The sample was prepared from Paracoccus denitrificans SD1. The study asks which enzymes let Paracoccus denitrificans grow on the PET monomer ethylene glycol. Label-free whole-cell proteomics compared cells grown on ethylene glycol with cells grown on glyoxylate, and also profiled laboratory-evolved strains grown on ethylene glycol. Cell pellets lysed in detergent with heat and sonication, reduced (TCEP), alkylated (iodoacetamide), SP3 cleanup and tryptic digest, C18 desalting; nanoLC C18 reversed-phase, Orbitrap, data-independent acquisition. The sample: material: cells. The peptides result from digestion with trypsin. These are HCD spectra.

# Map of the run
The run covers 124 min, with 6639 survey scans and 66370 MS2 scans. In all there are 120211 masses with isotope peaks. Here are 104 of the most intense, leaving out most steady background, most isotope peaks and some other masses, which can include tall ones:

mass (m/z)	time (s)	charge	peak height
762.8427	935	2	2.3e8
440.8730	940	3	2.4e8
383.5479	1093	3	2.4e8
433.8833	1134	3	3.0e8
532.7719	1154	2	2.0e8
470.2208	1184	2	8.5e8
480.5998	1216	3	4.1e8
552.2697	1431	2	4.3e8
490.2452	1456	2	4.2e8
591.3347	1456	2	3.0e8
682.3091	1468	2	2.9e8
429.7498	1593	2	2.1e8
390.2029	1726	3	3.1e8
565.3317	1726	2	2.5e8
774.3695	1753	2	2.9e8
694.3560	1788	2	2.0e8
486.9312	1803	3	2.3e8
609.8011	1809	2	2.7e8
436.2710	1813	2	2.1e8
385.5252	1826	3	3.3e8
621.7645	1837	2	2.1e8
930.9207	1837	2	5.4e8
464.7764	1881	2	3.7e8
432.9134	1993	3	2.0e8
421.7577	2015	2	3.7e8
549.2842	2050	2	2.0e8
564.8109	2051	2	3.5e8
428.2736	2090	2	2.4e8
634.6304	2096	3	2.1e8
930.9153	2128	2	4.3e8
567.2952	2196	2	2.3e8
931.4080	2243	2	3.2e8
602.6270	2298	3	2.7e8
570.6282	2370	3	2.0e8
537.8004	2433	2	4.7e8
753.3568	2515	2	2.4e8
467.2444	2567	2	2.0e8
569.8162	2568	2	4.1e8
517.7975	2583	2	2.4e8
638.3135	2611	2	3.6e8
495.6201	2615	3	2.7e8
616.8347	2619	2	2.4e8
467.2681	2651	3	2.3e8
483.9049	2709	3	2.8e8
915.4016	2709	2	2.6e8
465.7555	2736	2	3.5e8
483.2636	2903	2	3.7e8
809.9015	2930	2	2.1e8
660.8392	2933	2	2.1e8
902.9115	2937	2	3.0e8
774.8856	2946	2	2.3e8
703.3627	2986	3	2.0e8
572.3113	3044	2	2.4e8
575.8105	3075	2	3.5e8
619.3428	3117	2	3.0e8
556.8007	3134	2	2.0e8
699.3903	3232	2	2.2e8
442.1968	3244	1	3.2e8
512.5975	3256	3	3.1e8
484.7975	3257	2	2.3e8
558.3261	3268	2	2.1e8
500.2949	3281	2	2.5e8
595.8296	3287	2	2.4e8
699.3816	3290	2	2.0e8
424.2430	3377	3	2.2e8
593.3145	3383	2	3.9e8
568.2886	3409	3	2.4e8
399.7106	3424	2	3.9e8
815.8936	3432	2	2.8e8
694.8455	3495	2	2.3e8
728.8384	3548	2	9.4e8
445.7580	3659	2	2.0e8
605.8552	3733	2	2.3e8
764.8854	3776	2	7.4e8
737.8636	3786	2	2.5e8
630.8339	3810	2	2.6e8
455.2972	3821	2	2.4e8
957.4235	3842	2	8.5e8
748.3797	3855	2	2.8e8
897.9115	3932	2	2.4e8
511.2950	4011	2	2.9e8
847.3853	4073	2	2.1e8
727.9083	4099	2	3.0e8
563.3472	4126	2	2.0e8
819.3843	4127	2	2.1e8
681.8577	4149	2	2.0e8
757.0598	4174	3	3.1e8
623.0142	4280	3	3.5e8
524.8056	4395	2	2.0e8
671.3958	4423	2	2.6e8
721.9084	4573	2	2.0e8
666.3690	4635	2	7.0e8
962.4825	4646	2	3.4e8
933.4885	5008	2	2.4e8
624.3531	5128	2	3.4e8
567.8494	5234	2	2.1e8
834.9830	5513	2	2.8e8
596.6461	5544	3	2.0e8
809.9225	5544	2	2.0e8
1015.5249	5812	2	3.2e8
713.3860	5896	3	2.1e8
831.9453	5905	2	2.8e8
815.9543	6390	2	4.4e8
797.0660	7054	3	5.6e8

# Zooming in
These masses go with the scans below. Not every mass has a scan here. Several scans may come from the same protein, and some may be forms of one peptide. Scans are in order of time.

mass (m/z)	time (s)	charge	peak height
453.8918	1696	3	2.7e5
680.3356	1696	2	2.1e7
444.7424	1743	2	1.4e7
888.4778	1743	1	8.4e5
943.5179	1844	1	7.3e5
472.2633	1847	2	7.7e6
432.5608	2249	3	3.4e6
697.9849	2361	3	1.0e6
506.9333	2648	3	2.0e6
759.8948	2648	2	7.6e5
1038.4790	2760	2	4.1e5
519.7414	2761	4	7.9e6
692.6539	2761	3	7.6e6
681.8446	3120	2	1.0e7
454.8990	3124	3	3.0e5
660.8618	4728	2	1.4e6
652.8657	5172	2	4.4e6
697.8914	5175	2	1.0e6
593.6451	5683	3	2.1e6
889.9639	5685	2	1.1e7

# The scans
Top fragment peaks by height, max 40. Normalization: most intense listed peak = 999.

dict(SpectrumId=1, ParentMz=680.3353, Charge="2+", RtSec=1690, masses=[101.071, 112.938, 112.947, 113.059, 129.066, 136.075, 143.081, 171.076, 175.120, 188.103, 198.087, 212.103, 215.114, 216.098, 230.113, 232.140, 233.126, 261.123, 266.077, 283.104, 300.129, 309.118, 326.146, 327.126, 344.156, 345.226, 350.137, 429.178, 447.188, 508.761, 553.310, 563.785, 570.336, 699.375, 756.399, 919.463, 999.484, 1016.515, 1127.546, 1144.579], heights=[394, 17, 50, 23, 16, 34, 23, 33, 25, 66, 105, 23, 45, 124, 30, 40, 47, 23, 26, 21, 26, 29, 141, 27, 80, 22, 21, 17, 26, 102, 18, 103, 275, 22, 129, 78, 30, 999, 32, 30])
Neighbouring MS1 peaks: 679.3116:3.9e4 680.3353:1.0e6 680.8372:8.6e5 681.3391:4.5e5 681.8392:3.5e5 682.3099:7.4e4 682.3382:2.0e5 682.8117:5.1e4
Call: NTQPYGEPQLGR
How sure: 99%
What each peak is: 175.12 = y1 | 232.14 = y2 | 345.23 = y3 | 570.34 = y5 | 699.38 = y6 | 756.40 = y7 | 919.46 = y8 | 1016.52 = y9 | 508.76 = y9²⁺ | 1144.58 = y10 | 216.10 = b2 | 344.16 = b3 | 215.11 = y2-NH3 | 553.31 = y5-NH3 | 999.48 = y9-NH3 | 1127.55 = y10-NH3 | 563.79 = y10-H2O²⁺ | 198.09 = b2-H2O | 326.15 = b3-H2O | 327.13 = b3-NH3 | 188.10 = a2 | 212.10 = internal TQ-H2O | 230.11 = internal TQ | 261.12 = internal PY | 350.14 = internal YGE | 447.19 = internal PYGE | 101.07 = immonium Q | 136.08 = immonium Y

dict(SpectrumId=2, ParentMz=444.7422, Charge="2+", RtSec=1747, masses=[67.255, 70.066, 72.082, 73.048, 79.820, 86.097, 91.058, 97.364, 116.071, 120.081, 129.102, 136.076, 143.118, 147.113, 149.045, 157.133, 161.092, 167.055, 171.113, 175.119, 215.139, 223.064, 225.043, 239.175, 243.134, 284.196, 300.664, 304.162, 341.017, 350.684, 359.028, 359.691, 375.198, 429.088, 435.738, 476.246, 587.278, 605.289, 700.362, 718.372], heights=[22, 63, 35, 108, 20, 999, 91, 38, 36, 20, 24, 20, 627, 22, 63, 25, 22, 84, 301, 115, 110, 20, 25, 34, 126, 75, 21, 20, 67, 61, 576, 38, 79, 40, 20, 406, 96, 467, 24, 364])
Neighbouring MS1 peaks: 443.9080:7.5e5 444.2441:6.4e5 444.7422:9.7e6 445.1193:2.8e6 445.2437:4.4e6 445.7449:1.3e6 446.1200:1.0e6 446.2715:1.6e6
Call: GLLETAER
How sure: 99%
What each peak is: 175.12 = y1 | 304.16 = y2 | 375.20 = y3 | 476.25 = y4 | 605.29 = y5 | 718.37 = y6 | 359.69 = y6²⁺ | 171.11 = b2 | 284.20 = b3 | 587.28 = y5-H2O | 700.36 = y6-H2O | 350.68 = y6-H2O²⁺ | 143.12 = a2 | 435.74 = precursor-H2O²⁺ | 215.14 = internal LE-CO | 243.13 = internal LE | 86.10 = immonium L/I

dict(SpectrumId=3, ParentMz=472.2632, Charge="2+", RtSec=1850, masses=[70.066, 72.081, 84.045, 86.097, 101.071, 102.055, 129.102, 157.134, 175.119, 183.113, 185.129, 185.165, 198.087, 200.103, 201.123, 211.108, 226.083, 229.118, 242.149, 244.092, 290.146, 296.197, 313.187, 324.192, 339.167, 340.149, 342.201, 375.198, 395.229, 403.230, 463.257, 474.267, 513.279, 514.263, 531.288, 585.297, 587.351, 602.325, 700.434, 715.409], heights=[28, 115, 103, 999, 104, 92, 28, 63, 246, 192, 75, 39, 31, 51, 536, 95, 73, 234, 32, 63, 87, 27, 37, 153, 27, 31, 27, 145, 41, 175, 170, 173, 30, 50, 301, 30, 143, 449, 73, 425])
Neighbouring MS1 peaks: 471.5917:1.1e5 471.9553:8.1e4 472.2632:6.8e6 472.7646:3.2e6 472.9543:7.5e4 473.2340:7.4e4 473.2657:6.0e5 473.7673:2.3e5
Call: QDILVAER
How sure: 95%
What each peak is: 175.12 = y1 | 375.20 = y3 | 474.27 = y4 | 587.35 = y5 | 700.43 = y6 | 244.09 = b2 | 226.08 = b2-H2O | 339.17 = b3-H2O | 340.15 = b3-NH3 | 101.07 = a1 | 463.26 = precursor-H2O²⁺ | 72.08 = immonium V | 84.05 = immonium E-H2O | 86.10 = immonium L/I | 102.06 = immonium E
Probable co-eluting peptide: EVLAQIDR (2+), giving 229.12 = b2 | 290.15 = y2 | 342.20 = b3 | 403.23 = y3 | 531.29 = y4 | 602.33 = y5 | 715.41 = y6

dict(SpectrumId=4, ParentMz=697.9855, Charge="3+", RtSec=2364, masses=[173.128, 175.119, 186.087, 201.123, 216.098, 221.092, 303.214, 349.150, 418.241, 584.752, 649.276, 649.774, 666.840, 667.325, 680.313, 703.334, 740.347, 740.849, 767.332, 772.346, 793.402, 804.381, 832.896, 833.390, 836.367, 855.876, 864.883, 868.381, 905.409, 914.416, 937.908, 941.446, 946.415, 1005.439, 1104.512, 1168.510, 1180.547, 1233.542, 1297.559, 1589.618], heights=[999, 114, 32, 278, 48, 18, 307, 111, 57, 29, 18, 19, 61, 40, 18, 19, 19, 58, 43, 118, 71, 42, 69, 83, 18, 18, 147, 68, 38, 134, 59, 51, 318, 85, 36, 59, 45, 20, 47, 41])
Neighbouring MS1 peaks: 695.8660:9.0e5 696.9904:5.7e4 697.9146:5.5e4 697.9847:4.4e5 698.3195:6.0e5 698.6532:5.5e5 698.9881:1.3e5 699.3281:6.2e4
Call: TVYGQFVEYHTSM[+15.9949]DDKR
How sure: 99%
What each peak is: 175.12 = y1 | 303.21 = y2 | 418.24 = y3 | 767.33 = y6 | 868.38 = y7 | 1005.44 = y8 | 1168.51 = y9 | 584.75 = y9²⁺ | 649.28 = y10²⁺ | 772.35 = y12²⁺ | 836.37 = y13²⁺ | 864.88 = y14²⁺ | 946.42 = y15²⁺ | 201.12 = b2 | 703.33 = y6-CH4SO | 804.38 = y7-CH4SO | 941.45 = y8-CH4SO | 1104.51 = y9-CH4SO | 1233.54 = y10-CH4SO | 740.35 = y12-CH4SO²⁺ | 855.88 = y14-H2O²⁺ | 914.42 = y15-CH4SO²⁺ | 937.91 = y15-NH3²⁺ | 173.13 = a2 | 186.09 = internal GQ | 221.09 = internal YG | 349.15 = internal YGQ | 649.77 = y10²⁺+i

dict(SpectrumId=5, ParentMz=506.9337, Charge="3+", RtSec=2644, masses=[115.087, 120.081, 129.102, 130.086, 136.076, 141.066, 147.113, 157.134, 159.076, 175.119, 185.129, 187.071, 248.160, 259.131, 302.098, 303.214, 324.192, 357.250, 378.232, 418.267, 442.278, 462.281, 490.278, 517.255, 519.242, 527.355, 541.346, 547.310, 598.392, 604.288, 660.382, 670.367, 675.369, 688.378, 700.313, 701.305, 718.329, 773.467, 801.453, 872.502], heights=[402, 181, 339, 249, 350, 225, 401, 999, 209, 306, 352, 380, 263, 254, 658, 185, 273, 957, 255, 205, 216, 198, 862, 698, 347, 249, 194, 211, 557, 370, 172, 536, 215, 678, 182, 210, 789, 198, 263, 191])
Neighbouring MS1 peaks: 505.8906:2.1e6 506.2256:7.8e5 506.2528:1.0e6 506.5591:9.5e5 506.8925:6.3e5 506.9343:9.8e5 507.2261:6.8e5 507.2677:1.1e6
Call: RGLYPTINSPMNR
How sure: 99%
What each peak is: 175.12 = y1 | 517.26 = y4 | 259.13 = y4²⁺ | 604.29 = y5 | 718.33 = y6 | 490.28 = b4 | 688.38 = b6 | 700.31 = y6-H2O | 701.31 = y6-NH3 | 670.37 = b6-H2O | 462.28 = a4 | 660.38 = a6 | 136.08 = immonium Y

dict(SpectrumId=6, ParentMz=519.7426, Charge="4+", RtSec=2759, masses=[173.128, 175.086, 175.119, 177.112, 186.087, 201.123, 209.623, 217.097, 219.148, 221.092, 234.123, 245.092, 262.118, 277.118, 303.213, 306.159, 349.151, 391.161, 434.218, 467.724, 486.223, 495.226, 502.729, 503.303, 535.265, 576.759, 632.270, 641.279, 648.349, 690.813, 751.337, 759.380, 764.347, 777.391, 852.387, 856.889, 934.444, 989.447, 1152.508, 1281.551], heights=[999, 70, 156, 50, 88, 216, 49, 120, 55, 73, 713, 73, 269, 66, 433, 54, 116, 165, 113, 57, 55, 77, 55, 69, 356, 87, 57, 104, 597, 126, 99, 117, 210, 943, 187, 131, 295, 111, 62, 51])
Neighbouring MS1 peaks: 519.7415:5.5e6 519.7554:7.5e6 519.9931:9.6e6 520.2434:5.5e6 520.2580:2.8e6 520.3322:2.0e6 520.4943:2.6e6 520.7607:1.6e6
Compared with scan 4, the neutral mass is about 15.99 Da lighter. The peaks in common include scan 4's b2, y1 and y2. Shifted by that mass, divided by the ion's charge: that scan's y6 to 751.34, y7 to 852.39, y8 to 989.45, y9 to 1152.51, y9²⁺ to 576.76.
Call: TVYGQFVEYHTSMDDKR
How sure: 99%
What each peak is: 175.12 = y1 | 303.21 = y2 | 209.62 = y3²⁺ | 751.34 = y6 | 852.39 = y7 | 989.45 = y8 | 495.23 = y8²⁺ | 1152.51 = y9 | 576.76 = y9²⁺ | 1281.55 = y10 | 641.28 = y10²⁺ | 690.81 = y11²⁺ | 764.35 = y12²⁺ | 856.89 = y14²⁺ | 201.12 = b2 | 486.22 = y8-H2O²⁺ | 632.27 = y10-H2O²⁺ | 777.39 = b7-H2O | 173.13 = a2 | 186.09 = internal GQ | 221.09 = internal YG | 349.15 = internal YGQ

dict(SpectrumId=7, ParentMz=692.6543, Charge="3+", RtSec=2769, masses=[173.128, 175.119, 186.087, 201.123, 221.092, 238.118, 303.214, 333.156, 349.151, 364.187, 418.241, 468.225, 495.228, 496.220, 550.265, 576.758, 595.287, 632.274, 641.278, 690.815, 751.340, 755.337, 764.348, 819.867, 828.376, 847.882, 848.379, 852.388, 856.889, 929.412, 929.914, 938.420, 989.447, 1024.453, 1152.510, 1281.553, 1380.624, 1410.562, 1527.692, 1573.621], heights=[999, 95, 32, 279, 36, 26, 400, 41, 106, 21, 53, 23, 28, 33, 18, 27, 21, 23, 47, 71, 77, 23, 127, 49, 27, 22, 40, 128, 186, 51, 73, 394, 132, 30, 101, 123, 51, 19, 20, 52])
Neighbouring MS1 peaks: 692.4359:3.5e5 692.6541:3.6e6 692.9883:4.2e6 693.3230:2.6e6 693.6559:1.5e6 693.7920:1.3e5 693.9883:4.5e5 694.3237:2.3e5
The same neutral mass as scan 6, at another charge and at about the same time. Recurring here: scan 6's y8²⁺, y9, y9²⁺, y10, y10²⁺, y11²⁺, y12²⁺ and y14²⁺.
Call: TVYGQFVEYHTSMDDKR
How sure: 99%
What each peak is: 175.12 = y1 | 303.21 = y2 | 418.24 = y3 | 751.34 = y6 | 852.39 = y7 | 989.45 = y8 | 495.23 = y8²⁺ | 1152.51 = y9 | 576.76 = y9²⁺ | 1281.55 = y10 | 641.28 = y10²⁺ | 1380.62 = y11 | 690.82 = y11²⁺ | 1527.69 = y12 | 764.35 = y12²⁺ | 828.38 = y13²⁺ | 856.89 = y14²⁺ | 938.42 = y15²⁺ | 201.12 = b2 | 364.19 = b3 | 632.27 = y10-H2O²⁺ | 755.34 = y12-H2O²⁺ | 819.87 = y13-NH3²⁺ | 847.88 = y14-H2O²⁺ | 848.38 = y14-NH3²⁺ | 929.41 = y15-H2O²⁺ | 929.91 = y15-NH3²⁺ | 173.13 = a2 | 186.09 = internal GQ | 221.09 = internal YG | 333.16 = internal GQF | 349.15 = internal YGQ | 496.22 = internal YGQF

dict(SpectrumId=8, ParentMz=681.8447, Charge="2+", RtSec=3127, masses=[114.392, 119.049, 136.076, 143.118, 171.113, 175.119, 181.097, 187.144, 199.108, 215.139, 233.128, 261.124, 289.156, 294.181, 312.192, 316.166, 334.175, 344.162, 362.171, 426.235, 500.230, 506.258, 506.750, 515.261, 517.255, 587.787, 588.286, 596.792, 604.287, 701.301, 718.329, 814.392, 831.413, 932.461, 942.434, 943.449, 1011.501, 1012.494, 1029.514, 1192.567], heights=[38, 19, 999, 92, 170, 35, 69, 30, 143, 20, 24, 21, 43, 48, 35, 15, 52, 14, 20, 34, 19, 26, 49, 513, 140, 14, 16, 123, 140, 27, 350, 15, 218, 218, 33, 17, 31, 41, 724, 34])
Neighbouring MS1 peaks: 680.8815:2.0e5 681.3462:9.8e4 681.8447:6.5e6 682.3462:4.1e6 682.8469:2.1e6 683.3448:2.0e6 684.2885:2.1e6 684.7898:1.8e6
Against scan 5, this peptide measures about 156.10 Da lighter. The peaks in common include that scan's y1, y4, y5 and y6. Moved by the same mass: that scan's b4 to 334.18 (b3 here).
Call: GLYPTINSPMNR
How sure: 99%
What each peak is: 175.12 = y1 | 517.26 = y4 | 604.29 = y5 | 718.33 = y6 | 831.41 = y7 | 932.46 = y8 | 1029.51 = y9 | 515.26 = y9²⁺ | 1192.57 = y10 | 596.79 = y10²⁺ | 171.11 = b2 | 334.18 = b3 | 500.23 = y4-NH3 | 701.30 = y6-NH3 | 814.39 = y7-NH3 | 1011.50 = y9-H2O | 1012.49 = y9-NH3 | 506.26 = y9-H2O²⁺ | 506.75 = y9-NH3²⁺ | 587.79 = y10-H2O²⁺ | 316.17 = b3-H2O | 143.12 = a2 | 181.10 = internal PT-H2O | 187.14 = internal TI-CO | 199.11 = internal PT | 215.14 = internal TI | 233.13 = internal YP-CO | 261.12 = internal YP | 294.18 = internal PTI-H2O | 312.19 = internal PTI | 344.16 = internal YPT-H2O | 362.17 = internal YPT | 426.24 = internal PTIN | 136.08 = immonium Y | 588.29 = y10-H2O²⁺+i

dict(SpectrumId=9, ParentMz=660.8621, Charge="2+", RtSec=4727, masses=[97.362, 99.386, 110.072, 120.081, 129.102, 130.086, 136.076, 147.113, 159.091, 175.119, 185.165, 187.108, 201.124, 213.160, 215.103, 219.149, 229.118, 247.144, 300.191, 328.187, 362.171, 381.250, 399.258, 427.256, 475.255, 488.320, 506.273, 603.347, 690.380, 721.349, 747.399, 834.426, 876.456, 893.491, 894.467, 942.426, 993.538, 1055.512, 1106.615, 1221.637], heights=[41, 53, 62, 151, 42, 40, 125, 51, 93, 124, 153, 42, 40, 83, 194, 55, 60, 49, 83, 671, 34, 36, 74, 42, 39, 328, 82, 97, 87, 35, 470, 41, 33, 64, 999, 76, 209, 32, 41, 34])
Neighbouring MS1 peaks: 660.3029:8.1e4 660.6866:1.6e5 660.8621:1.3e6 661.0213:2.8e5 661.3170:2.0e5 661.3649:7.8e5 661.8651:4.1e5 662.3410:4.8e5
Call: LLM[+15.9949]ILSLSDGSR
How sure: 90%
What each peak is: 175.12 = y1 | 721.35 = y7 | 834.43 = y8

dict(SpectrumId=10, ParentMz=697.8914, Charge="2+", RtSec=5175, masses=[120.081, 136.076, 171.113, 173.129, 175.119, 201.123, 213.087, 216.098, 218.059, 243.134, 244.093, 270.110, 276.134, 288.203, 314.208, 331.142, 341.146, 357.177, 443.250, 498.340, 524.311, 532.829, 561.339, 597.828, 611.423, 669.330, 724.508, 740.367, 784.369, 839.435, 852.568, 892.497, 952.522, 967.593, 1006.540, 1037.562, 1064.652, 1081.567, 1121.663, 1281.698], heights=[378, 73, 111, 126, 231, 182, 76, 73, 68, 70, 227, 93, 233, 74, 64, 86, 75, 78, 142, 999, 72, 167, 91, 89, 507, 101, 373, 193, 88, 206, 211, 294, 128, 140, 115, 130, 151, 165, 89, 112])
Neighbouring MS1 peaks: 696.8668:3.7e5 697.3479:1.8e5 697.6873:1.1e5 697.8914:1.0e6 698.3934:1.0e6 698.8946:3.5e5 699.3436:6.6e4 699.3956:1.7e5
Call: IGCGPDQLLPIIR
How sure: 90%
What each peak is: 175.12 = y1 | 288.20 = y2 | 498.34 = y4 | 611.42 = y5 | 724.51 = y6 | 852.57 = y7 | 967.59 = y8 | 1064.65 = y9 | 532.83 = y9²⁺ | 1121.66 = y10 | 561.34 = y10²⁺ | 1281.70 = y12 | 171.11 = b2 | 331.14 = b4 | 784.37 = b8 | 524.31 = y9-NH3²⁺ | 213.09 = internal PD | 216.10 = internal DQ-CO | 218.06 = internal GCG | 244.09 = internal DQ | 270.11 = internal GPD | 341.15 = internal PDQ | 357.18 = internal DQL
Probable co-eluting peptide: SLIEIVAHDIER (2+), giving 201.12 = b2 | 314.21 = b3 | 443.25 = b4 | 669.33 = y5 | 740.37 = y6 | 839.44 = y7 | 952.52 = y8 | 1081.57 = y9

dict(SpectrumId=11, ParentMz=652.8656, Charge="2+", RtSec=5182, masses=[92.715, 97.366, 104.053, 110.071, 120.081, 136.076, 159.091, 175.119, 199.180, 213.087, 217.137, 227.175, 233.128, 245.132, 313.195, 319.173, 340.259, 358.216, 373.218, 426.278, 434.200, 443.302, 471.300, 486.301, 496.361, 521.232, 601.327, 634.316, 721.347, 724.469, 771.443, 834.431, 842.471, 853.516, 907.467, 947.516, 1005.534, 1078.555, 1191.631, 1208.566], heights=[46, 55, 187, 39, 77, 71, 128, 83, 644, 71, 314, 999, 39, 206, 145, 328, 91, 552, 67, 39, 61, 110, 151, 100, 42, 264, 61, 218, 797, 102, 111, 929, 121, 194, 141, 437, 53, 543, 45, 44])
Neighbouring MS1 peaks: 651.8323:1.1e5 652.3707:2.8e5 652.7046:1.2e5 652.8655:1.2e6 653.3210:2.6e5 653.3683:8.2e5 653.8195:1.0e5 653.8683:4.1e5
Compared with scan 9, the neutral mass is about 15.99 Da lighter. Recurring here: that scan's y1, y7 and y8.
Call: LLMILSLSDGSR
How sure: 99%
What each peak is: 175.12 = y1 | 319.17 = y3 | 434.20 = y4 | 521.23 = y5 | 634.32 = y6 | 721.35 = y7 | 834.43 = y8 | 947.52 = y9 | 1078.56 = y10 | 1191.63 = y11 | 227.18 = b2 | 358.22 = b3 | 471.30 = b4 | 853.52 = b8-H2O | 199.18 = a2 | 443.30 = a4 | 217.14 = internal LM-CO | 245.13 = internal LM | 104.05 = immonium M

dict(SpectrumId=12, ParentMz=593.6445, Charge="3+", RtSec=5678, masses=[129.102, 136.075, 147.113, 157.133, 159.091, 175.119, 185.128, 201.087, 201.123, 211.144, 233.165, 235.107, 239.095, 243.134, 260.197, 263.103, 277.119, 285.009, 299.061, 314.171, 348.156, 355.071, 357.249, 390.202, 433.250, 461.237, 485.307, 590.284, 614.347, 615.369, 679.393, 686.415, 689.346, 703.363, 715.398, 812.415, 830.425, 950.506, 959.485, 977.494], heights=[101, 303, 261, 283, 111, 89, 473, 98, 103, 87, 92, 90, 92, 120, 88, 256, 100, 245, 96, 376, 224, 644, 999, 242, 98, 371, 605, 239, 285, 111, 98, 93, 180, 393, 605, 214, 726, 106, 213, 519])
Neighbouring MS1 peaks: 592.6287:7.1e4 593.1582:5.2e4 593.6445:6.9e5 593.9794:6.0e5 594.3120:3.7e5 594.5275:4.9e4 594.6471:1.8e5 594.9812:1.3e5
Call: LAEFIEVFDTEGAPLK
How sure: 99%
What each peak is: 147.11 = y1 | 260.20 = y2 | 357.25 = y3 | 485.31 = y5 | 614.35 = y6 | 715.40 = y7 | 830.43 = y8 | 977.49 = y9 | 185.13 = b2 | 314.17 = b3 | 461.24 = b4 | 703.36 = b6 | 129.10 = y1-H2O | 812.42 = y8-H2O | 959.49 = y9-H2O | 157.13 = a2 | 201.09 = internal AE | 211.14 = internal PL | 235.11 = internal FD-CO | 243.13 = internal IE | 263.10 = internal FD | 277.12 = internal EF | 348.16 = internal AEF | 390.20 = internal EFI

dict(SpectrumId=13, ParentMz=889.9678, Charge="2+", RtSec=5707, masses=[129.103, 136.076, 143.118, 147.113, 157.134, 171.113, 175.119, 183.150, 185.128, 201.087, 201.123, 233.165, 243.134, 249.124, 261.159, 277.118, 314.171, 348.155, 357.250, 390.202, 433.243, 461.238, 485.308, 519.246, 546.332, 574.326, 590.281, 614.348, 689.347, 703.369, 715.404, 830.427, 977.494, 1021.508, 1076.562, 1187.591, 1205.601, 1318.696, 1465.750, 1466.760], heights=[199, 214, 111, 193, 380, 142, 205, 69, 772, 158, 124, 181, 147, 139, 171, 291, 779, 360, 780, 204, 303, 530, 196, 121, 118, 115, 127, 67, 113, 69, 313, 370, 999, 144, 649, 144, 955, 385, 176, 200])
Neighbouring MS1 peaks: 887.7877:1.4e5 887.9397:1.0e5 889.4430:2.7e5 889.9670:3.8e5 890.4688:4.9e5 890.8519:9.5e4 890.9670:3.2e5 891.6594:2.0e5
Same neutral mass as scan 12, in a different charge state and at about the same time. Shared peaks include that scan's b6, y1, y3, y5, y6, y7, y8 and y9.
Call: LAEFIEVFDTEGAPLK
How sure: 99%
What each peak is: 147.11 = y1 | 357.25 = y3 | 485.31 = y5 | 614.35 = y6 | 715.40 = y7 | 830.43 = y8 | 977.49 = y9 | 1076.56 = y10 | 1205.60 = y11 | 1318.70 = y12 | 1465.75 = y13 | 185.13 = b2 | 314.17 = b3 | 461.24 = b4 | 574.33 = b5 | 703.37 = b6 | 129.10 = y1-H2O | 1187.59 = y11-H2O | 157.13 = a2 | 433.24 = a4 | 546.33 = a5 | 201.09 = internal AE | 233.17 = internal FI-CO | 243.13 = internal IE | 249.12 = internal EF-CO | 261.16 = internal FI | 277.12 = internal EF | 348.16 = internal AEF | 390.20 = internal EFI | 519.25 = internal EFIE | 1466.76 = y13+i

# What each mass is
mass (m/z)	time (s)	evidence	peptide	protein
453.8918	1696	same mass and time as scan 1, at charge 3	NTQPYGEPQLGR	DUF4910 domain-containing protein (A1AY62)
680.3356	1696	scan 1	NTQPYGEPQLGR	DUF4910 domain-containing protein (A1AY62)
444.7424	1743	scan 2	GLLETAER	DUF4910 domain-containing protein (A1AY62)
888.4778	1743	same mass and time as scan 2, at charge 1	GLLETAER	DUF4910 domain-containing protein (A1AY62)
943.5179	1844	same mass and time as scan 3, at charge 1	QDILVAER	DUF4910 domain-containing protein (A1AY62)
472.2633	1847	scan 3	QDILVAER	DUF4910 domain-containing protein (A1AY62)
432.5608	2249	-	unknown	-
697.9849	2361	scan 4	TVYGQFVEYHTSM[+15.9949]DDKR	DUF4910 domain-containing protein (A1AY62)
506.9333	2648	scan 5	RGLYPTINSPMNR	DUF4910 domain-containing protein (A1AY62)
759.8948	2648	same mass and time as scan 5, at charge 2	RGLYPTINSPMNR	DUF4910 domain-containing protein (A1AY62)
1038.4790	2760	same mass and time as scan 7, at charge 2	TVYGQFVEYHTSMDDKR	DUF4910 domain-containing protein (A1AY62)
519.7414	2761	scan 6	TVYGQFVEYHTSMDDKR	DUF4910 domain-containing protein (A1AY62)
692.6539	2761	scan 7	TVYGQFVEYHTSMDDKR	DUF4910 domain-containing protein (A1AY62)
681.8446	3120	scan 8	GLYPTINSPMNR	DUF4910 domain-containing protein (A1AY62)
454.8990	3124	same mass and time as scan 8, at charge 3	GLYPTINSPMNR	DUF4910 domain-containing protein (A1AY62)
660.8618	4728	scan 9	LLM[+15.9949]ILSLSDGSR	DUF4910 domain-containing protein (A1AY62)
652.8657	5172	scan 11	LLMILSLSDGSR	DUF4910 domain-containing protein (A1AY62)
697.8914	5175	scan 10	IGCGPDQLLPIIR	DUF4910 domain-containing protein (A1AY62)
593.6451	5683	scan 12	LAEFIEVFDTEGAPLK	DUF4910 domain-containing protein (A1AY62)
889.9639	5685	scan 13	LAEFIEVFDTEGAPLK	DUF4910 domain-containing protein (A1AY62)

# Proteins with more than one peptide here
- Scans 1, 2, 3, 4, 5, 6, 7, 8, 9, 10, 11, 12 and 13: 9 peptides of DUF4910 domain-containing protein (Pden_0089, A1AY62). These scans cover residues 310-326, 340-380, 397-429 and 434-441 of its 443 residues.